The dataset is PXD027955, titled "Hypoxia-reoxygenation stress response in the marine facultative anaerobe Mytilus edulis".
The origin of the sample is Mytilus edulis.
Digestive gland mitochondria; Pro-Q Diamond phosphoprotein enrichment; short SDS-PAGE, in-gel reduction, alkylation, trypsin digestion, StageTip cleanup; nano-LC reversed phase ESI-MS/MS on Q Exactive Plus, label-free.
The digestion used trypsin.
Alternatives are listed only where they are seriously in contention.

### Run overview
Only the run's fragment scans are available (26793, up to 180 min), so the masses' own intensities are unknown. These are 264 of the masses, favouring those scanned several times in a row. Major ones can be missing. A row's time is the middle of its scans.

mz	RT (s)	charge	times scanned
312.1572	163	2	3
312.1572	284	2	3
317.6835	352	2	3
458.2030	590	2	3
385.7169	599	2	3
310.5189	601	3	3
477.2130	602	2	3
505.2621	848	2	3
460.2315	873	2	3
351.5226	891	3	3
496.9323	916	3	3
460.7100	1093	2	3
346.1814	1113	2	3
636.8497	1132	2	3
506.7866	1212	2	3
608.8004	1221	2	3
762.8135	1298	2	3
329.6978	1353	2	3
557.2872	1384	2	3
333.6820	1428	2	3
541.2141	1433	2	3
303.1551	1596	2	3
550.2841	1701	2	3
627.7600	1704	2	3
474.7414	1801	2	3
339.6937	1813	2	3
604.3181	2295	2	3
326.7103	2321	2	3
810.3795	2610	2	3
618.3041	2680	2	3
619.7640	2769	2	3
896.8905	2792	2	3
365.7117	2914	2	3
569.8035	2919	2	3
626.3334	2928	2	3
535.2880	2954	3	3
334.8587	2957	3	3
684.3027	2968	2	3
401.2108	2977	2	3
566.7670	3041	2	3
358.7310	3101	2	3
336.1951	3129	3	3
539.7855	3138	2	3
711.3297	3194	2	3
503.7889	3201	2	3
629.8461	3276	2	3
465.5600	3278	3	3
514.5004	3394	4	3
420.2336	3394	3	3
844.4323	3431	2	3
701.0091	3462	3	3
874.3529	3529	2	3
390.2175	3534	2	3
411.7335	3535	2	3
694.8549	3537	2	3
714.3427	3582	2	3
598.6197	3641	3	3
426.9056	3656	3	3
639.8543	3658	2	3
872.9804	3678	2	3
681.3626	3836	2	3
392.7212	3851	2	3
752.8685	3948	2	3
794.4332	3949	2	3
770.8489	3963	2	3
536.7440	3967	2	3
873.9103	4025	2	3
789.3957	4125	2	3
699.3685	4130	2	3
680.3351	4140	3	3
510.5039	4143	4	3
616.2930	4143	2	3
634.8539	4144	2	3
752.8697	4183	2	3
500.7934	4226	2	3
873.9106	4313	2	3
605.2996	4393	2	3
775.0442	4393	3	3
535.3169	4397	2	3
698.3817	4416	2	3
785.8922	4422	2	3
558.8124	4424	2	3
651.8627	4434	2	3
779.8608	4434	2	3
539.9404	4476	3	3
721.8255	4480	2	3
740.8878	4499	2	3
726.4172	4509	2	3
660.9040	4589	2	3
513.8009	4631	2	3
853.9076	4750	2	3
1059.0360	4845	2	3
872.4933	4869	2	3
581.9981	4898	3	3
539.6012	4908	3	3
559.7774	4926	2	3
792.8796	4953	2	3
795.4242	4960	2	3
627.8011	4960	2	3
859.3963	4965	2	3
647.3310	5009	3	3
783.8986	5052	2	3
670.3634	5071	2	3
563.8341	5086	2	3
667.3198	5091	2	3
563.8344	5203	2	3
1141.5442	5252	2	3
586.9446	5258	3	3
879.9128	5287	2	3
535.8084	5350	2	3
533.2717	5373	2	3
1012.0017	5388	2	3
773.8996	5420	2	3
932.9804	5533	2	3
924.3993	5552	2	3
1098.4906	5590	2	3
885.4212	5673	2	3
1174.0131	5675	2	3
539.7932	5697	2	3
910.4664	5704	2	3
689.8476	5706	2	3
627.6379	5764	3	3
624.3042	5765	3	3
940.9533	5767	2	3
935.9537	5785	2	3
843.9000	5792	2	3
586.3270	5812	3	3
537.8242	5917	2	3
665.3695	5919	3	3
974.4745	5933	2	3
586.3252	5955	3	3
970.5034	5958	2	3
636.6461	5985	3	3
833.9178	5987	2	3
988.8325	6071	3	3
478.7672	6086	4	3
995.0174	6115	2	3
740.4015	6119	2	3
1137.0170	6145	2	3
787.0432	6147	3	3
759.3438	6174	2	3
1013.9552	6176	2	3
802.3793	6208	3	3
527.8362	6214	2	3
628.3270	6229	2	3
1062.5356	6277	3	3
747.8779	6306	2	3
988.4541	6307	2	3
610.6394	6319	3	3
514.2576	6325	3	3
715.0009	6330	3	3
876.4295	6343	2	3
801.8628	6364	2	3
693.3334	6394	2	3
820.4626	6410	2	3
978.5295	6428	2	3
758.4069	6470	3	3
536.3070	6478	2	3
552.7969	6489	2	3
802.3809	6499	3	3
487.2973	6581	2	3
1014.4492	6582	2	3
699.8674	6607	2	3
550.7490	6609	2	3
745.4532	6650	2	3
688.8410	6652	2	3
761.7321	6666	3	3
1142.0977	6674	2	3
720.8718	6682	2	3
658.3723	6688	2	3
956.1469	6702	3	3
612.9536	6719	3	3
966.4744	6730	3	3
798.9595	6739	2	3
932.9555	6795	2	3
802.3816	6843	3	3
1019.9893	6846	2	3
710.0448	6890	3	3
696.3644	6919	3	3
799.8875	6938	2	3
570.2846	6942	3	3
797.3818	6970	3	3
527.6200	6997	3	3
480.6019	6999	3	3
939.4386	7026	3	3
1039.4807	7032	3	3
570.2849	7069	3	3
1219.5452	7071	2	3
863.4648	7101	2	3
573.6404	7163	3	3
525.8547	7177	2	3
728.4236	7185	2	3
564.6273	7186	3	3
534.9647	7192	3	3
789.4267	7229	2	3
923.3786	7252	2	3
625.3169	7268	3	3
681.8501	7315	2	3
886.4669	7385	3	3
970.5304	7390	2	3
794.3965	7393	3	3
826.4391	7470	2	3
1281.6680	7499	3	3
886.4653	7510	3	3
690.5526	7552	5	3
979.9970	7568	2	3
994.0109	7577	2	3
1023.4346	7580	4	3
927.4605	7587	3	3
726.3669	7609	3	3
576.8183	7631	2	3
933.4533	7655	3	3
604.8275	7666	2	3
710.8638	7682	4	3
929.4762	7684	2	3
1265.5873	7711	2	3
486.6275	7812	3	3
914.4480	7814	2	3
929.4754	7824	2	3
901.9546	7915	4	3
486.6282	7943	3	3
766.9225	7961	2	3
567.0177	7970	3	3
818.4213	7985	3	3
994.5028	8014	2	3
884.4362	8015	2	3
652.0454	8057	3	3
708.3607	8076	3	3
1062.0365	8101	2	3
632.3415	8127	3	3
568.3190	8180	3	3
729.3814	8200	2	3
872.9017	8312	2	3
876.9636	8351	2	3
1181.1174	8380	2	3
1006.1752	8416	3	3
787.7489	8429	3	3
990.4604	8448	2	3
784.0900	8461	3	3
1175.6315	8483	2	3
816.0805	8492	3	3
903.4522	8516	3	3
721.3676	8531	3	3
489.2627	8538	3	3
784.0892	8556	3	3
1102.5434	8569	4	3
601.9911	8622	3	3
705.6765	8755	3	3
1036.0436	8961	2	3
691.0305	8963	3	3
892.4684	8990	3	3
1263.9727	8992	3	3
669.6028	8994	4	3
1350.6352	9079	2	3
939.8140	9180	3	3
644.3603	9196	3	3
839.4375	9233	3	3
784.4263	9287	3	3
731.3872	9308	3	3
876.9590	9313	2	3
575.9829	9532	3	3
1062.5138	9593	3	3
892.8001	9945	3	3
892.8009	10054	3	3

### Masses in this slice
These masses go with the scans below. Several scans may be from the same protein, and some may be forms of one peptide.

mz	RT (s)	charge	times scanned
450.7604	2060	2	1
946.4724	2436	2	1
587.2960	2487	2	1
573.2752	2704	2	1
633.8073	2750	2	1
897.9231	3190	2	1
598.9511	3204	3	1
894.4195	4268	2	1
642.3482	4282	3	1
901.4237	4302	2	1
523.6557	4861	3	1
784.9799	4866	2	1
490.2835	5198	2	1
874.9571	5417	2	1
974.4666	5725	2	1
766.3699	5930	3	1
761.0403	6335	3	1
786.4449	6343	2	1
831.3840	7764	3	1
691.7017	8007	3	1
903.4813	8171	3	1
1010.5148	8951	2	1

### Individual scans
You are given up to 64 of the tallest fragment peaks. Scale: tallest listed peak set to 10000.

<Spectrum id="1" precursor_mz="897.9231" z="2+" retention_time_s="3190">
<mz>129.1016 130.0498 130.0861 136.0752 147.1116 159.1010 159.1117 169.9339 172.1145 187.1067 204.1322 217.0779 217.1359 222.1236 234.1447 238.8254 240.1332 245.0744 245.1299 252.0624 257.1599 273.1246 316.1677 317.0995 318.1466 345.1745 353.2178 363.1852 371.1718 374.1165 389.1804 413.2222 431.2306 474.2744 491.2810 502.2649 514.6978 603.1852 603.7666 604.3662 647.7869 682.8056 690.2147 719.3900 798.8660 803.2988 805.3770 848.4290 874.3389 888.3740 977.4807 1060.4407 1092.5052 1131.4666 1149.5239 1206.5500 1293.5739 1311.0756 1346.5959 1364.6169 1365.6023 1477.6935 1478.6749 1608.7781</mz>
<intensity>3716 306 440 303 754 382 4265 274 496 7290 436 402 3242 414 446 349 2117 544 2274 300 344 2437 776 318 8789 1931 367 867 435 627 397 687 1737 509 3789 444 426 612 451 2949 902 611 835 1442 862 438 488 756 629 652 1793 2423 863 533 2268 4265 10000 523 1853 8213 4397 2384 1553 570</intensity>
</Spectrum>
Best match: SVMLASGGDEEDIKESK
Match probability: 0.99
Protein: Mitochondrial proton/calcium exchanger protein (MEDL_37658, A0A8S3T1Q3)
Fragment ions: 129.1016 [y1-H2O], 130.0861 [y1-NH3], 147.1116 [y1], 159.1117 [a2], 187.1067 [b2], 217.1359 [int ML-CO], 234.1447 [y2], 245.0744 [int DE], 245.1299 [int ML], 316.1677 [int MLA], 318.1466 [b3], 345.1745 [y3-H2O], 363.1852 [y3], 374.1165 [int DEE], 413.2222 [b4-H2O], 431.2306 [b4], 474.2744 [a5], 491.2810 [y4], 502.2649 [b5], 603.7666 [y11(2+)], 604.3662 [y5], 682.8056 [y13(2+)], 719.3900 [y6], 848.4290 [y7], 977.4807 [y8], 1092.5052 [y9], 1149.5239 [y10], 1206.5500 [y11], 1293.5739 [y12], 1346.5959 [y13-H2O], 1364.6169 [y13], 1477.6935 [y14]

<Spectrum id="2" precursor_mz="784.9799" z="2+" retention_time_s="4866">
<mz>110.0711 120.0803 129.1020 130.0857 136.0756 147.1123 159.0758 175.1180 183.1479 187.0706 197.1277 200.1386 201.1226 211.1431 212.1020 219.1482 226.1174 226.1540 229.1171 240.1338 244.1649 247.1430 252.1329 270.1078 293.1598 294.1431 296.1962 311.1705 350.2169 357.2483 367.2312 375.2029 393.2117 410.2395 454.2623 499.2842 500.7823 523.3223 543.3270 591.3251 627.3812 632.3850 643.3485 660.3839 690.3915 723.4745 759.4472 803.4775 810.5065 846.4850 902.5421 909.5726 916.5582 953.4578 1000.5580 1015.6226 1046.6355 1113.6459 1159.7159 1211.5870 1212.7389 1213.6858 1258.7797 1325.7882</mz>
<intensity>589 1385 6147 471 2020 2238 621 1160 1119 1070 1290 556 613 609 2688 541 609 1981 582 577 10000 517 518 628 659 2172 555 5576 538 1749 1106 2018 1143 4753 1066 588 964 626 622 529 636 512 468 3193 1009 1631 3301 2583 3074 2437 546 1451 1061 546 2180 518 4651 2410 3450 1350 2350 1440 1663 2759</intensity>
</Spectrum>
Best match: NPVVIHVSPGIVLPK
Match probability: 0.99
Protein: Carnitine O-acetyltransferase (MEDL_67264, A0A8S3VE65)
Fragment ions: 110.0711 [imm. H], 129.1020 [y1-H2O], 130.0857 [y1-NH3], 147.1123 [y1], 183.1479 [int LP-CO], 197.1277 [int PV], 211.1431 [int LP], 212.1020 [b2], 226.1540 [y2-H2O], 244.1649 [y2], 293.1598 [b3-H2O], 294.1431 [b3-NH3], 296.1962 [int PVV], 311.1705 [b3], 350.2169 [int VIH], 357.2483 [y3], 367.2312 [int PGIV], 393.2117 [b4-NH3], 410.2395 [b4], 500.7823 [b10(2+)], 523.3223 [b5], 632.3850 [a6], 643.3485 [b6-NH3], 660.3839 [b6], 723.4745 [y7], 759.4472 [b7], 810.5065 [y8], 846.4850 [b8], 909.5726 [y9], 1000.5580 [b10], 1046.6355 [y10], 1113.6459 [b11], 1159.7159 [y11], 1258.7797 [y12], 1325.7882 [b13]

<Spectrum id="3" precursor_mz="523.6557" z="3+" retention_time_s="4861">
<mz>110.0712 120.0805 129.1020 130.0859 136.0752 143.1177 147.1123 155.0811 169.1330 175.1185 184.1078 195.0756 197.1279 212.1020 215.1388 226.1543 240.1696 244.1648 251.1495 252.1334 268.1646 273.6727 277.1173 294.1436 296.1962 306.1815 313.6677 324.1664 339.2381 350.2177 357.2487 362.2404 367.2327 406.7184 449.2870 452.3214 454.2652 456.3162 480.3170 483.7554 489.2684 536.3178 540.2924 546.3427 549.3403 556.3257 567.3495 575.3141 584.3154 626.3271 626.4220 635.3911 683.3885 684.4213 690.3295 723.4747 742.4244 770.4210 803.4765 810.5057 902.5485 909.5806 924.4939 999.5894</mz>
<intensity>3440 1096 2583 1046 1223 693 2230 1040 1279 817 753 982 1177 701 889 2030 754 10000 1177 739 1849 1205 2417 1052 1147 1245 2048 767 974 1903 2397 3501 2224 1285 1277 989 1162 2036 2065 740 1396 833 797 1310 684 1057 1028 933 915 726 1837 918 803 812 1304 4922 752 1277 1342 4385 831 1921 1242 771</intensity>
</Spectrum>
The same neutral mass as scan 2, in a different charge state and at about the same time. The peaks in common include that scan's b2, y1, y2, y3, y7, y8 and y9.
Best match: NPVVIHVSPGIVLPK
Match probability: 0.99
Protein: Carnitine O-acetyltransferase (MEDL_67264, A0A8S3VE65)
Fragment ions: 110.0712 [imm. H], 129.1020 [y1-H2O], 130.0859 [y1-NH3], 147.1123 [y1], 155.0811 [int PG], 169.1330 [int PV-CO], 184.1078 [a2], 195.0756 [b2-NH3], 197.1279 [int PV], 212.1020 [b2], 226.1543 [y2-H2O], 244.1648 [y2], 251.1495 [int IH], 268.1646 [int PGI], 294.1436 [b3-NH3], 296.1962 [int PVV], 324.1664 [int HVS], 339.2381 [y3-H2O], 350.2177 [int VIH], 357.2487 [y3], 362.2404 [y7(2+)], 367.2327 [int PGIV], 449.2870 [int VVIH], 456.3162 [y4], 480.3170 [int PGIVL], 626.4220 [y6], 723.4747 [y7], 742.4244 [b7-NH3], 810.5057 [y8], 909.5806 [y9]

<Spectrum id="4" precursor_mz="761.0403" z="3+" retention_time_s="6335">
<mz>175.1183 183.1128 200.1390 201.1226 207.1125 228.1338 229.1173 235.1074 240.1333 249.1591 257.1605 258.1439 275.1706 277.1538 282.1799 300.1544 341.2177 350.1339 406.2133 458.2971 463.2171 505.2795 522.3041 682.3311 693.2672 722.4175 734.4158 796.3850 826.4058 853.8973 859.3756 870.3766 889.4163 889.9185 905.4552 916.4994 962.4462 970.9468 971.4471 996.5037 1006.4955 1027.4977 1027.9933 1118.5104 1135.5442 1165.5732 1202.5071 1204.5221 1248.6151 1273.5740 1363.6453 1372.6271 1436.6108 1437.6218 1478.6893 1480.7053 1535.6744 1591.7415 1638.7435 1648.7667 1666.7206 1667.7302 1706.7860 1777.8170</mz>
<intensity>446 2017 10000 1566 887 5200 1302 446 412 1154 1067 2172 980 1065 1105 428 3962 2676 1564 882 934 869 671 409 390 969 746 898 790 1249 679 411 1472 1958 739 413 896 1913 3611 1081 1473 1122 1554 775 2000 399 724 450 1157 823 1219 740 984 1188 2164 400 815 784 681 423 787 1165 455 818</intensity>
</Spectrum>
Best match: NLIYADIDDIETRDEVMQK
Match probability: 0.99
Protein: Mitochondrial proton/calcium exchanger protein (MEDL_37658, A0A8S3T1Q3)
Fragment ions: 200.1390 [a2], 201.1226 [int DI-CO], 207.1125 [int YA-CO], 228.1338 [b2], 229.1173 [int DI], 235.1074 [int YA], 249.1591 [int IY-CO], 257.1605 [y2-H2O], 258.1439 [y2-NH3], 275.1706 [y2], 277.1538 [int IY], 300.1544 [int ADI], 341.2177 [b3], 350.1339 [int YAD], 406.2133 [y3], 463.2171 [int IYAD], 505.2795 [y4], 682.3311 [y11(2+)], 796.3850 [y13(2+)], 853.8973 [y14(2+)], 889.4163 [y15(2+)], 889.9185 [y15(2+) M+1], 905.4552 [y7], 962.4462 [y16-NH3(2+)], 970.9468 [y16(2+)], 971.4471 [y16(2+) M+1], 1006.4955 [y8], 1027.4977 [y17(2+)], 1027.9933 [y17(2+) M+1], 1118.5104 [y9-NH3], 1135.5442 [y9], 1248.6151 [y10], 1363.6453 [y11], 1478.6893 [y12], 1591.7415 [y13], 1706.7860 [y14], 1777.8170 [y15]

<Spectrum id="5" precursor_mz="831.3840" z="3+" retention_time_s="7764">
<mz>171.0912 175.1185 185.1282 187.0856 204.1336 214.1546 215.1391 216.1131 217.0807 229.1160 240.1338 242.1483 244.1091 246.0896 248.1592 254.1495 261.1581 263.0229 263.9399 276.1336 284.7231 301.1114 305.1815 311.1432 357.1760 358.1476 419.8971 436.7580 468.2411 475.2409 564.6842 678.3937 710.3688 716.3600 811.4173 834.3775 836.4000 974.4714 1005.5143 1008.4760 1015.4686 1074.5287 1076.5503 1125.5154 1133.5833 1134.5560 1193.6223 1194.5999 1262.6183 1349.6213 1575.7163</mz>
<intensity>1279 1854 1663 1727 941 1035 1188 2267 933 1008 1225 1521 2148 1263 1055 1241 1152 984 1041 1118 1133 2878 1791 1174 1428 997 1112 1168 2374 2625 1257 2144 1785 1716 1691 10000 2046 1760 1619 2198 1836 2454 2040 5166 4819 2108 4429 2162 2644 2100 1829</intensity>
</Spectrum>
Best match: GWGWGGVVSDHC[Carbamidomethyl]PVWTELYTGK at M+1
Match probability: 0.90
Protein: Uncharacterized protein (MEDL_10751, A0A8S3QKQ5)
Fragment ions: 204.1336 [y2], 216.1131 [a2], 244.1091 [b2], 305.1815 [y3], 468.2411 [y4], 710.3688 [y6], 811.4173 [y7], 974.4714 [y17(2+)], 1193.6223 [y10]

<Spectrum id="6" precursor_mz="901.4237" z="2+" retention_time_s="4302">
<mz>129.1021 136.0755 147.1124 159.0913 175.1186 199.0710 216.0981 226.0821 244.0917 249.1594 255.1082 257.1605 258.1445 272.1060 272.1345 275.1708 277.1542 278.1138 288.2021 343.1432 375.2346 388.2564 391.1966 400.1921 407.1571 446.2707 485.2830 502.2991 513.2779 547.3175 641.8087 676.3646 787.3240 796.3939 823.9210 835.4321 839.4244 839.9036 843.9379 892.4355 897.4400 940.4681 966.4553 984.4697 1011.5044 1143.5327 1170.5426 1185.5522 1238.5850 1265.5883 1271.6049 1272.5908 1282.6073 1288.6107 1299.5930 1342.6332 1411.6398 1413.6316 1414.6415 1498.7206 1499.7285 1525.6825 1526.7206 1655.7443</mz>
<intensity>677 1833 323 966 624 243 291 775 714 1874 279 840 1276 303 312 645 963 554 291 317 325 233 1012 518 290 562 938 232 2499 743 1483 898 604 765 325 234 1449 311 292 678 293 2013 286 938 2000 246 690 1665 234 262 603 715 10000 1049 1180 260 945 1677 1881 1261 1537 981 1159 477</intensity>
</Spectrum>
Best match: LYNEPC[Propionamide]ATYETASLR
Match probability: 0.90
Protein: Carnitine O-acetyltransferase (MEDL_67264, A0A8S3VE65)
Fragment ions: 136.0755 [imm. Y], 175.1186 [y1], 216.0981 [int NE-CO], 226.0821 [int NE-H2O], 244.0917 [int NE], 249.1594 [a2], 272.1060 [int PC[Propionamide]], 277.1542 [b2], 278.1138 [int YN], 288.2021 [y2], 343.1432 [int PC[Propionamide]A], 375.2346 [y3], 391.1966 [b3], 407.1571 [int YNE], 446.2707 [y4], 547.3175 [y5], 641.8087 [y11(2+)], 676.3646 [y6], 839.4244 [y7], 940.4681 [y8], 1011.5044 [y9], 1185.5522 [y10], 1265.5883 [y11-NH3], 1282.6073 [y11], 1411.6398 [y12], 1525.6825 [y13]

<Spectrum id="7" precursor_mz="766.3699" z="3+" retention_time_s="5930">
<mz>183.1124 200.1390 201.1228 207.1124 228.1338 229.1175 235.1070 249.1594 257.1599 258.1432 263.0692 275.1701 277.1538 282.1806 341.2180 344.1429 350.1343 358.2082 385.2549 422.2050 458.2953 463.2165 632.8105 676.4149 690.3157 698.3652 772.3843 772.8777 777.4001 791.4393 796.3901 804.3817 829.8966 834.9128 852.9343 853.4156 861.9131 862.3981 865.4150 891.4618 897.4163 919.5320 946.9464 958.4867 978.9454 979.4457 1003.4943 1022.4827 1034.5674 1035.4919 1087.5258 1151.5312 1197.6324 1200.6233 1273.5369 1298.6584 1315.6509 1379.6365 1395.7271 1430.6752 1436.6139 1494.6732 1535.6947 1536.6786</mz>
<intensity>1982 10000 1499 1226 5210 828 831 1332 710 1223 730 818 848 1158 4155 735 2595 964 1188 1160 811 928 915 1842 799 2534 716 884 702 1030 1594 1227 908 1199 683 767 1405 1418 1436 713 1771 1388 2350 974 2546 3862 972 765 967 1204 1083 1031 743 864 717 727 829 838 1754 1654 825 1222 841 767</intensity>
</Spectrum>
Relative to scan 4, the neutral mass is about 15.99 Da heavier. Recurring here: scan 4's b2, b3 and y2. Moved by the same mass, divided by the ion's charge: that scan's y3 to 422.2050, y8 to 1022.4827, y9 to 1151.5312, y11 to 1379.6365, y11(2+) to 690.3157.
Best match: NLIYADIDDIETRDEVM[Oxidation]QK
Match probability: 0.99
Protein: Mitochondrial proton/calcium exchanger protein (MEDL_37658, A0A8S3T1Q3)
Fragment ions: 200.1390 [a2], 228.1338 [b2], 257.1599 [y2-H2O], 258.1432 [y2-NH3], 275.1701 [y2], 341.2180 [b3], 344.1429 [int DID], 350.1343 [int YAD], 358.2082 [y3-CH4SO], 422.2050 [y3], 463.2165 [int IYAD], 632.8105 [y10(2+)], 690.3157 [y11(2+)], 772.3843 [y13-CH4SO(2+)], 804.3817 [y13(2+)], 865.4150 [y15-CH4SO(2+)], 897.4163 [y15(2+)], 946.9464 [y16-CH4SO(2+)], 958.4867 [y8-CH4SO], 978.9454 [y16(2+)], 979.4457 [y16(2+) M+1], 1022.4827 [y8], 1035.4919 [y17(2+)], 1151.5312 [y9], 1200.6233 [y10-CH4SO], 1315.6509 [y11-CH4SO], 1379.6365 [y11], 1430.6752 [y12-CH4SO], 1494.6732 [y12]

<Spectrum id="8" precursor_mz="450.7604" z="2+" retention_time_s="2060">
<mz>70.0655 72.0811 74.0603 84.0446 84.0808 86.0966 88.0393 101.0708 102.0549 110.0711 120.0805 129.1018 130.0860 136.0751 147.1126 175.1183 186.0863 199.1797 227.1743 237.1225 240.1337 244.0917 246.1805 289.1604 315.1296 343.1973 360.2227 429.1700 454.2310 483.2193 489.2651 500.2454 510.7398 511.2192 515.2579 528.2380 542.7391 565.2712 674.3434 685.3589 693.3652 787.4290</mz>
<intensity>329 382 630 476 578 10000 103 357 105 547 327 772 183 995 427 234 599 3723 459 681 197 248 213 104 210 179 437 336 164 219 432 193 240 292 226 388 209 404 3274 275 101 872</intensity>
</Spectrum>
Best match: LLGQENVK
Match probability: 0.99
Protein: Mitochondrial proton/calcium exchanger protein (MEDL_37658, A0A8S3T1Q3)
Fragment ions: 72.0811 [imm. V], 84.0446 [imm. E-H2O], 84.0808 [imm. K-NH3], 86.0966 [imm. L/I], 101.0708 [imm. Q], 102.0549 [imm. E], 129.1018 [y1-H2O], 130.0860 [y1-NH3], 147.1126 [y1], 186.0863 [int GQ], 199.1797 [a2], 227.1743 [b2], 244.0917 [int EN], 246.1805 [y2], 315.1296 [int GQE], 343.1973 [y3-NH3], 360.2227 [y3], 429.1700 [int GQEN], 489.2651 [y4], 674.3434 [y6], 787.4290 [y7]

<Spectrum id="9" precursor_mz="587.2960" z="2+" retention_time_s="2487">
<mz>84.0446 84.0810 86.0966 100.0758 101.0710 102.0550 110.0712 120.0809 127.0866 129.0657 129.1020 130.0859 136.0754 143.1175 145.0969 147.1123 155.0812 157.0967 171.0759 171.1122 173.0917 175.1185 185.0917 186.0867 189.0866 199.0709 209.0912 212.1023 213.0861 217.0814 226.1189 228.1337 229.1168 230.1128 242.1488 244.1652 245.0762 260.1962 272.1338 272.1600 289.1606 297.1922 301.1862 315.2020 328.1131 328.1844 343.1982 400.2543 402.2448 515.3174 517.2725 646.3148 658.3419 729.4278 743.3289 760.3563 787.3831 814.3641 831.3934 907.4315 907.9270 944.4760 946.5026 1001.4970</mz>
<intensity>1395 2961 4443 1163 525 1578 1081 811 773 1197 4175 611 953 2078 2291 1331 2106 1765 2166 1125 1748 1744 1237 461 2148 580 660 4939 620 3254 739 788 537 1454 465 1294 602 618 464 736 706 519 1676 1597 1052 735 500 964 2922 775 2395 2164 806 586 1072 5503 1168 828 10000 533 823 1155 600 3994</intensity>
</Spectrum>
Best match: ATGLANEDLNR
Match probability: 0.99
Protein: Uncharacterized protein (MEDL_10751, A0A8S3QKQ5)
Fragment ions: 84.0446 [imm. E-H2O], 86.0966 [imm. L/I], 102.0550 [imm. E], 143.1175 [int GL-CO], 145.0969 [a2], 155.0812 [b2-H2O], 171.1122 [int GL], 173.0917 [b2], 175.1185 [y1], 186.0867 [int AN], 212.1023 [b3-H2O], 228.1337 [int LN], 229.1168 [int DL], 230.1128 [b3], 242.1488 [int GLA], 245.0762 [int ED], 272.1338 [y2-NH3], 272.1600 [int TGL], 289.1606 [y2], 315.2020 [a4], 343.1982 [b4], 402.2448 [y3], 517.2725 [y4], 646.3148 [y5], 743.3289 [y6-NH3], 760.3563 [y6], 814.3641 [y7-NH3], 831.3934 [y7], 944.4760 [y8], 1001.4970 [y9]
Likely interfering peptide: TDEPSPDDKEAENKEEEVGPK, 4+, precursor 586.52. Ions: 147.1123 [y1], 217.0814 [b2], 244.1652 [y2], 301.1862 [y3], 400.2543 [y4], 658.3419 [y6], 787.3831 [y7]

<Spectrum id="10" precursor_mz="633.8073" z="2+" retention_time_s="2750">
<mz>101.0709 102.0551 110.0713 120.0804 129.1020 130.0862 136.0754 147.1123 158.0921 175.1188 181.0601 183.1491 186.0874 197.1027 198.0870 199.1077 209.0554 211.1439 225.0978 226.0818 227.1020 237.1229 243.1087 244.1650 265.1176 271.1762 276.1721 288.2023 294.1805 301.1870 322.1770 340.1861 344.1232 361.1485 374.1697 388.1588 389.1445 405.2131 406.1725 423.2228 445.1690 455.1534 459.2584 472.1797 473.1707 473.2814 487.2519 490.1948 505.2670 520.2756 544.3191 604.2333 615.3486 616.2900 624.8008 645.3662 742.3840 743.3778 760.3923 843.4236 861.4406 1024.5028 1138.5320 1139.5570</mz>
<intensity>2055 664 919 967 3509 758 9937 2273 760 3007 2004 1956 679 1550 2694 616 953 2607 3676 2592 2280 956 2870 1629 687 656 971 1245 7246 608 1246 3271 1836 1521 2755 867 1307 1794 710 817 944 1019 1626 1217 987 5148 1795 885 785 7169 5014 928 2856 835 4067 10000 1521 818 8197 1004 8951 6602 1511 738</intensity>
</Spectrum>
Best match: QNYTDTAGQLR
Match probability: 0.99
Protein: Carnitine O-acetyltransferase (MEDL_67264, A0A8S3VE65)
Fragment ions: 101.0709 [a1], 136.0754 [imm. Y], 158.0921 [y1-NH3], 175.1188 [y1], 186.0874 [int GQ], 225.0978 [b2-H2O], 226.0818 [b2-NH3], 237.1229 [int YT-CO], 243.1087 [b2], 265.1176 [int YT], 271.1762 [y2-NH3], 288.2023 [y2], 388.1588 [b3-H2O], 389.1445 [b3-NH3], 406.1725 [b3], 473.2814 [y4], 490.1948 [b4-NH3], 544.3191 [y5], 604.2333 [b5-H2O], 624.8008 [p-H2O(2+)], 645.3662 [y6], 742.3840 [y7-H2O], 760.3923 [y7], 843.4236 [y8-H2O], 861.4406 [y8], 1024.5028 [y9]

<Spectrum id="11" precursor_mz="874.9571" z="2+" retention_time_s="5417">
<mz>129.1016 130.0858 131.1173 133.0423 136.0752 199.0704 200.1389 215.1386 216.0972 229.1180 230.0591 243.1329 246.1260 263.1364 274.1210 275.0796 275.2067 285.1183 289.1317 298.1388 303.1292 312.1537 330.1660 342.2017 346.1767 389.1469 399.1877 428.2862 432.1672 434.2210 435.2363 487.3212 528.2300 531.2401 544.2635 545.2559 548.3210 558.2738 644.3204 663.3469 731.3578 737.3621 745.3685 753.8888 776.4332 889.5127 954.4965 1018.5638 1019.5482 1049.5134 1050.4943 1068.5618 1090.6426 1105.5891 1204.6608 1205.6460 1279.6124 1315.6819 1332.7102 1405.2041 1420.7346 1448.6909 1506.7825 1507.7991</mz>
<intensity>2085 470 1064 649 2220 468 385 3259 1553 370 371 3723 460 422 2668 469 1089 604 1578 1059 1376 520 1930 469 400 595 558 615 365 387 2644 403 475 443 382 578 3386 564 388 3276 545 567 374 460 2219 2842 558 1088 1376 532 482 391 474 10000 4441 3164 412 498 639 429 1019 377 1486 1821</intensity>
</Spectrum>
Best match: LESSQVSELIDLC[Carbamidomethyl]KK
Match probability: 0.99
Protein: Mitochondrial proton/calcium exchanger protein (MEDL_37658, A0A8S3T1Q3)
Fragment ions: 129.1016 [y1-H2O], 130.0858 [y1-NH3], 133.0423 [imm. C(cam)], 215.1386 [a2], 216.0972 [int SQ], 229.1180 [int ID], 243.1329 [b2], 246.1260 [int LC[Carbamidomethyl]-CO], 274.1210 [int LC[Carbamidomethyl]], 275.2067 [y2], 285.1183 [int SSQ-H2O], 289.1317 [int C[Carbamidomethyl]K], 303.1292 [int SSQ], 312.1537 [b3-H2O], 330.1660 [b3], 342.2017 [int LID], 389.1469 [int DLC[Carbamidomethyl]], 399.1877 [b4-H2O], 435.2363 [y3], 528.2300 [b5-NH3], 545.2559 [b5], 548.3210 [y4], 644.3204 [b6], 663.3469 [y5], 731.3578 [b7], 745.3685 [y13-NH3(2+)], 753.8888 [y13(2+)], 776.4332 [y6], 889.5127 [y7], 1018.5638 [y8], 1068.5618 [b10-H2O], 1105.5891 [y9], 1204.6608 [y10], 1315.6819 [y11-NH3], 1332.7102 [y11], 1506.7825 [y13]

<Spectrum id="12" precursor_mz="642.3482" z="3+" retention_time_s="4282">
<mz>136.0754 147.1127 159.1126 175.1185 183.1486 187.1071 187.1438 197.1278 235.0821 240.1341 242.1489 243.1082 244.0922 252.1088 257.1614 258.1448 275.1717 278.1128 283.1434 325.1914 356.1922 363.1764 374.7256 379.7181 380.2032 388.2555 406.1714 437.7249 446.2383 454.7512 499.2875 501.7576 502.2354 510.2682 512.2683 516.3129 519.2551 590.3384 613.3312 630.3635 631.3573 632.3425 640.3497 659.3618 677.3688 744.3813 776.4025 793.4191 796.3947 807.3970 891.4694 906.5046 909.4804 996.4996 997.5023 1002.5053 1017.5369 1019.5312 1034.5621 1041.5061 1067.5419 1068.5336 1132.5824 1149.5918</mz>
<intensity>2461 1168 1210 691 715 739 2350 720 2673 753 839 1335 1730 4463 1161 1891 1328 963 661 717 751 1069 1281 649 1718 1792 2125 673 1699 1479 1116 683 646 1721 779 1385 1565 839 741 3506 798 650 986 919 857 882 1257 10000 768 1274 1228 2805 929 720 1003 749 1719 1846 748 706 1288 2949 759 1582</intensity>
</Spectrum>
Best match: NHKPLSVDQIYNQLQK
Match probability: 0.99
Protein: Carnitine O-acetyltransferase (MEDL_67264, A0A8S3VE65)
Fragment ions: 136.0754 [imm. Y], 147.1127 [y1], 159.1126 [int SV-CO], 187.1071 [int SV], 235.0821 [b2-NH3], 242.1489 [int QI], 243.1082 [int NQ], 244.0922 [int DQ], 252.1088 [b2], 257.1614 [y2-H2O], 258.1448 [y2-NH3], 275.1717 [y2], 278.1128 [int YN], 356.1922 [int NQL], 363.1764 [b3-NH3], 379.7181 [b7-H2O(2+)], 380.2032 [b3], 388.2555 [y3], 406.1714 [int YNQ], 437.7249 [b8-NH3(2+)], 446.2383 [b8(2+)], 499.2875 [y4-NH3], 501.7576 [b9-NH3(2+)], 510.2682 [b9(2+)], 512.2683 [int PLSVD], 516.3129 [y4], 519.2551 [int QIYN], 590.3384 [b5], 613.3312 [y5-NH3], 630.3635 [y5], 659.3618 [b6-H2O], 677.3688 [b6], 776.4025 [y6-NH3], 793.4191 [y6], 891.4694 [b8], 906.5046 [y7], 1002.5053 [b9-NH3], 1017.5369 [y8-NH3], 1019.5312 [b9], 1034.5621 [y8], 1149.5918 [y9]

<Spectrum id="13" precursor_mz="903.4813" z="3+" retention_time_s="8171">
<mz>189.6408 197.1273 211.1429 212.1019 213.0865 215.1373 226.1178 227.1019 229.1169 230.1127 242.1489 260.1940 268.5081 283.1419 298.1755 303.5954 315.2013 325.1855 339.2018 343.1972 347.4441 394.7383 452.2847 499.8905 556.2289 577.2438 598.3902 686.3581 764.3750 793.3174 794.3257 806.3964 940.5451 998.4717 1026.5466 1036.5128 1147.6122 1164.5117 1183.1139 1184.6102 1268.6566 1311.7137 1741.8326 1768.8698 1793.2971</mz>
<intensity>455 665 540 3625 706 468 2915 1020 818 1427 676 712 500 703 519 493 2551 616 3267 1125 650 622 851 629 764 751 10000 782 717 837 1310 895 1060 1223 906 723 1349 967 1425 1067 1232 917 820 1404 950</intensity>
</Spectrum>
Best match: ATGLANEDLNRLQEEIDQVPQLIK at M+1
Match probability: 0.90
Protein: Uncharacterized protein (MEDL_10751, A0A8S3QKQ5)
Fragment ions: 197.1273 [int VP], 212.1019 [b3-H2O], 226.1178 [int PQ], 229.1169 [int DL], 230.1127 [b3], 242.1489 [int LQ], 260.1940 [y2], 315.2013 [a4], 325.1855 [b4-H2O], 339.2018 [int PQL], 343.1972 [b4], 452.2847 [int PQLI], 598.3902 [y5], 940.5451 [y8], 1183.1139 [y20(2+)], 1268.6566 [b12], 1311.7137 [y11]

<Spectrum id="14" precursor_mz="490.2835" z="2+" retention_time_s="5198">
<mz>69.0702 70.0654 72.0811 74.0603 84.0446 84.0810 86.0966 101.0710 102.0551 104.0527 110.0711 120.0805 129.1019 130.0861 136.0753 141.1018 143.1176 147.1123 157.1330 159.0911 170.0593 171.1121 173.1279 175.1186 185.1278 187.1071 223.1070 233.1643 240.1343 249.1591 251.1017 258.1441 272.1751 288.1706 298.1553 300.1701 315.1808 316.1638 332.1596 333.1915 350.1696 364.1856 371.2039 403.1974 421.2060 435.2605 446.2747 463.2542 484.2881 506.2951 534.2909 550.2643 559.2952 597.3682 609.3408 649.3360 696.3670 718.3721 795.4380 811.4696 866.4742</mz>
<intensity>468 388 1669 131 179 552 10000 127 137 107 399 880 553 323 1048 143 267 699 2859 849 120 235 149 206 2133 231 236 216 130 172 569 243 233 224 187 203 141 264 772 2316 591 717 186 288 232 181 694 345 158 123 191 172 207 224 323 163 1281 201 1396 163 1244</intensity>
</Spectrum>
Best match: IAVSYLWK
Match probability: 0.99
Protein: Mitochondrial proton/calcium exchanger protein (MEDL_37658, A0A8S3T1Q3)
Fragment ions: 72.0811 [imm. V], 84.0810 [imm. K-NH3], 86.0966 [imm. L/I], 129.1019 [y1-H2O], 130.0861 [y1-NH3], 136.0753 [imm. Y], 143.1176 [int AV-CO], 147.1123 [y1], 157.1330 [a2], 159.0911 [imm. W], 171.1121 [int AV], 185.1278 [b2], 187.1071 [int VS], 223.1070 [int SY-CO], 240.1343 [int AVS-H2O], 251.1017 [int SY], 258.1441 [int AVS], 272.1751 [int LW-CO], 300.1701 [int LW], 315.1808 [y2-H2O], 316.1638 [y2-NH3], 332.1596 [int VSY-H2O], 333.1915 [y2], 350.1696 [int VSY], 364.1856 [int SYL], 421.2060 [int AVSY], 446.2747 [y3], 463.2542 [int VSYL], 506.2951 [a5], 534.2909 [b5], 550.2643 [int SYLW], 609.3408 [y4], 696.3670 [y5], 795.4380 [y6], 866.4742 [y7]

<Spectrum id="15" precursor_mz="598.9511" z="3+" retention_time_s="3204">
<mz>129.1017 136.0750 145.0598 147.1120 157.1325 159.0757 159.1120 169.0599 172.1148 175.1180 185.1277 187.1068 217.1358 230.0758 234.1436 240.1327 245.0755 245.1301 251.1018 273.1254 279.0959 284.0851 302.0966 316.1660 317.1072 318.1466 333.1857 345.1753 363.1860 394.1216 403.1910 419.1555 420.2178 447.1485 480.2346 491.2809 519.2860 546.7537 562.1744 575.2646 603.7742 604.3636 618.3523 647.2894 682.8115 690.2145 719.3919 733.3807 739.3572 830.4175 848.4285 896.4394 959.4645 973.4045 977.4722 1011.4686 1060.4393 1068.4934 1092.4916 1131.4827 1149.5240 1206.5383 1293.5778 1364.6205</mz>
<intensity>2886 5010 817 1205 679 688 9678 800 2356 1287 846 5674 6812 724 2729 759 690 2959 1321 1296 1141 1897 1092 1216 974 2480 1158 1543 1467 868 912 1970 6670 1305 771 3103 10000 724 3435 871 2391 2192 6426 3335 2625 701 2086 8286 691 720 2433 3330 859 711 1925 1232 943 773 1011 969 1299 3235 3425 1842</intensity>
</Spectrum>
The same neutral mass as scan 1, in a different charge state and at about the same time. Recurring here: that scan's y8, y9, y10, y11, y11(2+), y12, y13 and y13(2+).
Best match: SVMLASGGDEEDIKESK
Match probability: 0.99
Protein: Mitochondrial proton/calcium exchanger protein (MEDL_37658, A0A8S3T1Q3)
Fragment ions: 129.1017 [y1-H2O], 145.0598 [int SG], 147.1120 [y1], 157.1325 [int LA-CO], 159.0757 [int AS], 159.1120 [a2], 185.1277 [int LA], 187.1068 [b2], 217.1358 [int ML-CO], 230.0758 [int GGD], 234.1436 [y2], 245.0755 [int DE], 245.1301 [int ML], 284.0851 [int GDE-H2O], 302.0966 [int GDE], 316.1660 [int MLA], 317.1072 [int SGGD], 318.1466 [b3], 345.1753 [y3-H2O], 363.1860 [y3], 480.2346 [y8-H2O(2+)], 491.2809 [y4], 546.7537 [y9(2+)], 575.2646 [y10(2+)], 603.7742 [y11(2+)], 604.3636 [y5], 647.2894 [y12(2+)], 682.8115 [y13(2+)], 719.3919 [y6], 739.3572 [y14(2+)], 830.4175 [y7-H2O], 848.4285 [y7], 959.4645 [y8-H2O], 977.4722 [y8], 1092.4916 [y9], 1149.5240 [y10], 1206.5383 [y11], 1293.5778 [y12], 1364.6205 [y13]

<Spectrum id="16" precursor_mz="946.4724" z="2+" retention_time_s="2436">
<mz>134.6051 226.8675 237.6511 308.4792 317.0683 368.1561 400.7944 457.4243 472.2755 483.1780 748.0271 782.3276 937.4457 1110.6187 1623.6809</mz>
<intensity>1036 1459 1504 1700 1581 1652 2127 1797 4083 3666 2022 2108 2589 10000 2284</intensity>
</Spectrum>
Best match: TEHDEGLPAENVKPVEK
Match probability: 0.90
Protein: Carnitine O-acetyltransferase (MEDL_67264, A0A8S3VE65)
Fragment ions: 368.1561 [b3], 472.2755 [y4], 483.1780 [b4], 782.3276 [b7], 1110.6187 [y10]

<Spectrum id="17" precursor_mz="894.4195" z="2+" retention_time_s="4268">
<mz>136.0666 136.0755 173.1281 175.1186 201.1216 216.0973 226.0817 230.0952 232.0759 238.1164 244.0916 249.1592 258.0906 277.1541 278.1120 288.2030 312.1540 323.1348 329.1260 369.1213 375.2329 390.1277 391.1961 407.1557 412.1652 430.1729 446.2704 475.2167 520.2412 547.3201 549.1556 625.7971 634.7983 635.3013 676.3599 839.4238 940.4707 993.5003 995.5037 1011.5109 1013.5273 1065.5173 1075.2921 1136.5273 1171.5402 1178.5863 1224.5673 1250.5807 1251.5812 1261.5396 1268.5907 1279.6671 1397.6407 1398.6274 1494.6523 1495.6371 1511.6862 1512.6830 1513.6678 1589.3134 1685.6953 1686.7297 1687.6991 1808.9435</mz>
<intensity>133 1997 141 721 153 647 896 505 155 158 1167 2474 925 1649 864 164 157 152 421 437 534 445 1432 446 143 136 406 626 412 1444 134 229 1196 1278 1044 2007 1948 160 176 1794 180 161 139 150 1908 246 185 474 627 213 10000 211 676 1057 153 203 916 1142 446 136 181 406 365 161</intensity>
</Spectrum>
Relative to scan 6, this peptide measures about 14.01 Da lighter. Recurring here: scan 6's y2, y3, y4, y5, y6, y7, y8 and y9. Moved by the same mass, divided by the ion's charge: scan 6's y10 to 1171.5402, y11 to 1268.5907, y11(2+) to 634.7983, y12 to 1397.6407, y13 to 1511.6862.
Best match: LYNEPC[Carbamidomethyl]ATYETASLR
Match probability: 0.99
Protein: Carnitine O-acetyltransferase (MEDL_67264, A0A8S3VE65)
Fragment ions: 136.0755 [imm. Y], 173.1281 [int SL-CO], 175.1186 [y1], 201.1216 [int SL], 216.0973 [int NE-CO], 226.0817 [int NE-H2O], 230.0952 [int PC[Carbamidomethyl]-CO], 232.0759 [int C[Carbamidomethyl]A], 244.0916 [int NE], 249.1592 [a2], 258.0906 [int PC[Carbamidomethyl]], 277.1541 [b2], 278.1120 [int YN], 288.2030 [y2], 329.1260 [int PC[Carbamidomethyl]A], 375.2329 [y3], 391.1961 [b3], 407.1557 [int YNE], 430.1729 [int PC[Carbamidomethyl]AT], 446.2704 [y4], 520.2412 [b4], 547.3201 [y5], 625.7971 [y11-H2O(2+)], 634.7983 [y11(2+)], 635.3013 [y11(2+) M+1], 676.3599 [y6], 839.4238 [y7], 940.4707 [y8], 993.5003 [y9-H2O], 1011.5109 [y9], 1171.5402 [y10], 1250.5807 [y11-H2O], 1251.5812 [y11-H2O M+1], 1268.5907 [y11], 1397.6407 [y12], 1494.6523 [y13-NH3], 1511.6862 [y13], 1512.6830 [y13 M+1]

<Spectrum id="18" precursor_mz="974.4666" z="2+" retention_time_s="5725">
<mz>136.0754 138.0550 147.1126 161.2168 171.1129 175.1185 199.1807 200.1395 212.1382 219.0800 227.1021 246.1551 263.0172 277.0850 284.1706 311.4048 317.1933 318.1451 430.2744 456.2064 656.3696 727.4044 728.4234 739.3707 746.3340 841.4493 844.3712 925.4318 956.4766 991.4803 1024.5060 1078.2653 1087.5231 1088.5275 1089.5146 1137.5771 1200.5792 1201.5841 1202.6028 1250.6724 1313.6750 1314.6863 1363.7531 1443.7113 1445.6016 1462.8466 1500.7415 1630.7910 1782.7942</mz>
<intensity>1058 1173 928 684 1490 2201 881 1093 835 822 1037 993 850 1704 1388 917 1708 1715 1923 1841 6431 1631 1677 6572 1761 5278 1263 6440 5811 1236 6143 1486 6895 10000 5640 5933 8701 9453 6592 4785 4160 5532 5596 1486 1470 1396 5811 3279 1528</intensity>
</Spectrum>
Best match: VAM[Oxidation]EGELLMDNAPEIAAR at M+2
Match probability: 0.90
Protein: Mitochondrial proton/calcium exchanger protein (MEDL_37658, A0A8S3T1Q3)
Fragment ions: 171.1129 [b2], 175.1185 [y1], 246.1551 [y2], 317.1933 [y3], 318.1451 [b3], 430.2744 [y4], 656.3696 [y6], 727.4044 [y7], 746.3340 [b7], 841.4493 [y8], 956.4766 [y9], 1087.5231 [y10], 1088.5275 [y10 M+1], 1313.6750 [y12], 1314.6863 [y12 M+1]

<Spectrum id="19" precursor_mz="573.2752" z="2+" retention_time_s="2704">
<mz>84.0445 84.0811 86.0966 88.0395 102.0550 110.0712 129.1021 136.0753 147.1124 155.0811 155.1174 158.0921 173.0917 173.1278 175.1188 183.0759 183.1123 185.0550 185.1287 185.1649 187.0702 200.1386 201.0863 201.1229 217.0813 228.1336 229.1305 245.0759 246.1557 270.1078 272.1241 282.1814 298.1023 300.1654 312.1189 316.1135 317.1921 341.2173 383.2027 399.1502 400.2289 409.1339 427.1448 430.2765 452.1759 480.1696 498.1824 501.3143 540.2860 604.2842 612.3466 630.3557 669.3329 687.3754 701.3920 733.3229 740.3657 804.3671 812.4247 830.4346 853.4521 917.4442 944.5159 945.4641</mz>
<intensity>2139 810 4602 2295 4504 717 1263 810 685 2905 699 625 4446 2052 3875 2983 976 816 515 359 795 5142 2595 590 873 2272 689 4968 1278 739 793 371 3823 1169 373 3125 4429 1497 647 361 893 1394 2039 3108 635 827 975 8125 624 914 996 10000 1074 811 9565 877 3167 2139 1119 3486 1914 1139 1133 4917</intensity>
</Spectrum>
Best match: EADEAEAIAAR
Match probability: 0.99
Protein: Mitochondrial proton/calcium exchanger protein (MEDL_37658, A0A8S3T1Q3)
Fragment ions: 84.0445 [imm. E-H2O], 86.0966 [imm. L/I], 88.0395 [imm. D], 102.0550 [a1], 158.0921 [y1-NH3], 173.0917 [a2], 175.1188 [y1], 183.0759 [b2-H2O], 185.1287 [int AI], 187.0702 [int AD], 201.0863 [b2], 217.0813 [int DE-CO], 229.1305 [y2-NH3], 245.0759 [int DE], 246.1557 [y2], 272.1241 [int AEA], 298.1023 [b3-H2O], 300.1654 [y3-NH3], 316.1135 [b3], 317.1921 [y3], 427.1448 [b4-H2O], 430.2765 [y4], 498.1824 [b5-H2O], 501.3143 [y5], 612.3466 [y6-H2O], 630.3557 [y6], 701.3920 [y7], 812.4247 [y8-H2O], 830.4346 [y8], 945.4641 [y9]
Likely interfering peptide: NLLAEGM[Oxidation]PQR, 2+, precursor 572.79. Ions: 228.1336 [b2], 341.2173 [b3], 400.2289 [y3], 604.2842 [y5], 804.3671 [y7], 917.4442 [y8]

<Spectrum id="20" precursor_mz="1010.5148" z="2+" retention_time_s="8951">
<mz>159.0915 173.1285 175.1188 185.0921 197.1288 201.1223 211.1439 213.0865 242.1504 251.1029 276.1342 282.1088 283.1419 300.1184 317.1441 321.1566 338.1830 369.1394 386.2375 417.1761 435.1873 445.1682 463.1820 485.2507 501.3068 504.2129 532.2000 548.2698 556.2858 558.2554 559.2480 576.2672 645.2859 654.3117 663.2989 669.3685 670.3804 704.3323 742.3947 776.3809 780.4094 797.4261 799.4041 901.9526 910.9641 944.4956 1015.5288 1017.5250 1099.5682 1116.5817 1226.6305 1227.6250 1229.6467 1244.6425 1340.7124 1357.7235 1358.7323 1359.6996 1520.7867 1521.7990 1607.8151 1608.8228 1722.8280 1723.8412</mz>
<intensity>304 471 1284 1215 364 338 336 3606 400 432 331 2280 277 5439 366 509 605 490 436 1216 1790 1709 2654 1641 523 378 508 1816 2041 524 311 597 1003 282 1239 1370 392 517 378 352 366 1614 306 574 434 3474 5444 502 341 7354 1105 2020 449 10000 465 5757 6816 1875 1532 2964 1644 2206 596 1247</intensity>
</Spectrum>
Best match: LSPDSYIQTAFQLAFYR
Match probability: 0.99
Protein: Carnitine O-acetyltransferase (MEDL_67264, A0A8S3VE65)
Fragment ions: 173.1285 [a2], 175.1188 [y1], 185.0921 [int SP], 201.1223 [b2], 213.0865 [int PD], 242.1504 [int IQ], 251.1029 [int SY], 276.1342 [int FQ], 282.1088 [int SPD-H2O], 300.1184 [int SPD], 321.1566 [y2-NH3], 338.1830 [y2], 463.1820 [int PDSY], 485.2507 [y3], 556.2858 [y4], 576.2672 [int PDSYI], 645.2859 [b6-H2O], 663.2989 [b6], 669.3685 [y5], 776.3809 [b7], 780.4094 [y6-NH3], 797.4261 [y6], 944.4956 [y7], 1015.5288 [y8], 1099.5682 [y9-NH3], 1116.5817 [y9], 1226.6305 [y10-H2O], 1227.6250 [y10-NH3], 1244.6425 [y10], 1340.7124 [y11-NH3], 1357.7235 [y11], 1358.7323 [y11 M+1], 1520.7867 [y12], 1607.8151 [y13], 1608.8228 [y13 M+1], 1722.8280 [y14]

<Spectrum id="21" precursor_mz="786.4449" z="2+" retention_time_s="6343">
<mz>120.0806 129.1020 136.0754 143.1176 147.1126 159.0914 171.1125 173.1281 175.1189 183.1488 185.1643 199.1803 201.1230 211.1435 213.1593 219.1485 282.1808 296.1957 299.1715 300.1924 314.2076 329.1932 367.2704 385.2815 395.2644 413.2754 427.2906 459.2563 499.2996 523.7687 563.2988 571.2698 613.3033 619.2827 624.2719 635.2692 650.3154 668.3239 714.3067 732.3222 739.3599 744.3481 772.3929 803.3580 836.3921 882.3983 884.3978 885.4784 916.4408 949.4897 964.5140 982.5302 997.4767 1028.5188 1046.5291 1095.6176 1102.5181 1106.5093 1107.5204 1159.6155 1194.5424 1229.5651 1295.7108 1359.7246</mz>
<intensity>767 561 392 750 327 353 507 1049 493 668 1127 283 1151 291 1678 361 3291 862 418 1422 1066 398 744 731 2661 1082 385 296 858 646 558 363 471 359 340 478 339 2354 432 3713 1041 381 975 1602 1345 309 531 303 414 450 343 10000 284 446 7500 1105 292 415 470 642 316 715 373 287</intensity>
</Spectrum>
Best match: VLSIIPIGTDQM[Oxidation]LR
Match probability: 0.99
Protein: Mitochondrial proton/calcium exchanger protein (MEDL_37658, A0A8S3T1Q3)
Fragment ions: 175.1189 [y1], 185.1643 [a2], 213.1593 [b2], 282.1808 [b3-H2O], 296.1957 [int LSI-H2O], 300.1924 [b3], 314.2076 [int LSI], 385.2815 [a4], 395.2644 [b4-H2O], 413.2754 [b4], 427.2906 [int LSII], 499.2996 [y4-CH4SO], 523.7687 [y9(2+)], 563.2988 [y4], 772.3929 [y7-CH4SO], 836.3921 [y7], 885.4784 [y8-CH4SO], 982.5302 [y9-CH4SO], 1028.5188 [y9-H2O], 1046.5291 [y9], 1095.6176 [y10-CH4SO], 1159.6155 [y10], 1359.7246 [y12]
Likely interfering peptide: GILGQWIAPPDM[Oxidation]EK, 2+, precursor 785.90. Ions: 147.1126 [y1], 171.1125 [b2], 635.2692 [y5], 732.3222 [y6], 803.3580 [y7], 916.4408 [y8], 1102.5181 [y9]

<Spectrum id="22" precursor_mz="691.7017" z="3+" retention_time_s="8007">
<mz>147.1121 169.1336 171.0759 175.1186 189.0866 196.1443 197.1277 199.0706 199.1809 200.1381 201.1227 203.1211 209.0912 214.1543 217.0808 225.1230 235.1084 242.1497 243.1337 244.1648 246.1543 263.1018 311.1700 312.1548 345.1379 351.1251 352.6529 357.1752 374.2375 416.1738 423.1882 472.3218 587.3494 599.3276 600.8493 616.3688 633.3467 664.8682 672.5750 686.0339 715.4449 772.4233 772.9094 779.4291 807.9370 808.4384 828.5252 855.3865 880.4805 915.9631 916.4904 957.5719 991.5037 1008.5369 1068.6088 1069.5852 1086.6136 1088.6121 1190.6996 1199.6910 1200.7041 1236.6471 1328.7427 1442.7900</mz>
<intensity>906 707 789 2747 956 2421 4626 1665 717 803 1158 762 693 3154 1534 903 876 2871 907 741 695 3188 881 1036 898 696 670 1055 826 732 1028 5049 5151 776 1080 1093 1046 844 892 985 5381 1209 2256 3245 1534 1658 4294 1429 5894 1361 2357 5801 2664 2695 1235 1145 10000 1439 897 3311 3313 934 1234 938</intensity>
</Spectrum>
Best match: QLSEATNEIEELKDLLAR at M+1
Match probability: 0.99
Protein: Formin-like protein 1,Formin-like protein 2,Formin-like protein,Formin-like protein 3 (MEDL_46548, A0A8S3TRM0)
Fragment ions: 175.1186 [y1], 189.0866 [int SE-CO], 199.0706 [int SE-H2O], 201.1227 [int LS], 214.1543 [a2], 217.0808 [int SE], 225.1230 [b2-NH3], 242.1497 [b2], 243.1337 [int EI], 246.1543 [y2], 311.1700 [b3-H2O], 312.1548 [b3-NH3], 345.1379 [int TNE], 357.1752 [int NEI], 416.1738 [int EATN], 472.3218 [y4], 587.3494 [y5], 664.8682 [y11(2+)], 715.4449 [y6], 772.4233 [y13(2+)], 807.9370 [y14(2+)], 808.4384 [y14(2+) M+1], 828.5252 [y7], 855.3865 [b8-H2O], 915.9631 [y16(2+)], 957.5719 [y8], 1068.6088 [y9-H2O], 1069.5852 [y9-NH3], 1086.6136 [y9], 1199.6910 [y10], 1200.7041 [y10 M+1], 1328.7427 [y11], 1442.7900 [y12]

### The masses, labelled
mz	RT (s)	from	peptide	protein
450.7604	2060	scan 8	LLGQENVK	Mitochondrial proton/calcium exchanger protein (A0A8S3T1Q3)
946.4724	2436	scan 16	TEHDEGLPAENVKPVEK	Carnitine O-acetyltransferase (A0A8S3VE65)
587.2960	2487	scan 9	ATGLANEDLNR	Uncharacterized protein (A0A8S3QKQ5)
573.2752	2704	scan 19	EADEAEAIAAR	Mitochondrial proton/calcium exchanger protein (A0A8S3T1Q3)
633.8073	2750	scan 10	QNYTDTAGQLR	Carnitine O-acetyltransferase (A0A8S3VE65)
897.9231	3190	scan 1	SVMLASGGDEEDIKESK	Mitochondrial proton/calcium exchanger protein (A0A8S3T1Q3)
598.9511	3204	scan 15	SVMLASGGDEEDIKESK	Mitochondrial proton/calcium exchanger protein (A0A8S3T1Q3)
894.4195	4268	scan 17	LYNEPC[Carbamidomethyl]ATYETASLR	Carnitine O-acetyltransferase (A0A8S3VE65)
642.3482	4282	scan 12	NHKPLSVDQIYNQLQK	Carnitine O-acetyltransferase (A0A8S3VE65)
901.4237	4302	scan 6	LYNEPC[Propionamide]ATYETASLR	Carnitine O-acetyltransferase (A0A8S3VE65)
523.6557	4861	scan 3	NPVVIHVSPGIVLPK	Carnitine O-acetyltransferase (A0A8S3VE65)
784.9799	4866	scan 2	NPVVIHVSPGIVLPK	Carnitine O-acetyltransferase (A0A8S3VE65)
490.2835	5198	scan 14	IAVSYLWK	Mitochondrial proton/calcium exchanger protein (A0A8S3T1Q3)
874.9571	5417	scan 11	LESSQVSELIDLC[Carbamidomethyl]KK	Mitochondrial proton/calcium exchanger protein (A0A8S3T1Q3)
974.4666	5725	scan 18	VAM[Oxidation]EGELLMDNAPEIAAR at M+2	Mitochondrial proton/calcium exchanger protein (A0A8S3T1Q3)
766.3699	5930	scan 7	NLIYADIDDIETRDEVM[Oxidation]QK	Mitochondrial proton/calcium exchanger protein (A0A8S3T1Q3)
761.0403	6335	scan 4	NLIYADIDDIETRDEVMQK	Mitochondrial proton/calcium exchanger protein (A0A8S3T1Q3)
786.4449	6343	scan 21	VLSIIPIGTDQM[Oxidation]LR	Mitochondrial proton/calcium exchanger protein (A0A8S3T1Q3)
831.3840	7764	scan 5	GWGWGGVVSDHC[Carbamidomethyl]PVWTELYTGK at M+1	Uncharacterized protein (A0A8S3QKQ5)
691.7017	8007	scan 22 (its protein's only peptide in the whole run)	QLSEATNEIEELKDLLAR at M+1	Formin-like protein 1,Formin-like protein 2,Formin-like protein,Formin-like protein 3 (A0A8S3TRM0) (rests on one peptide)
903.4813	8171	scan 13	ATGLANEDLNRLQEEIDQVPQLIK at M+1	Uncharacterized protein (A0A8S3QKQ5)
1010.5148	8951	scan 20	LSPDSYIQTAFQLAFYR	Carnitine O-acetyltransferase (A0A8S3VE65)

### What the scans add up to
- Scans 1, 4, 7, 8, 11, 14, 15, 18, 19 and 21: 8 peptides of Mitochondrial proton/calcium exchanger protein (MEDL_37658, A0A8S3T1Q3). These scans cover residues 186-193, 296-309, 462-490, 551-567, 607-625 and 681-703 of its 744 residues.
- Scans 2, 3, 6, 10, 12, 16, 17 and 20: 6 peptides of Carnitine O-acetyltransferase (MEDL_67264, A0A8S3VE65). These scans cover residues 60-85, 169-184, 311-327 and 374-405 of its 573 residues.
- Scans 5, 9 and 13: 3 peptides of Uncharacterized protein (MEDL_10751, A0A8S3QKQ5). These scans cover residues 119-142 and 252-273 of its 293 residues.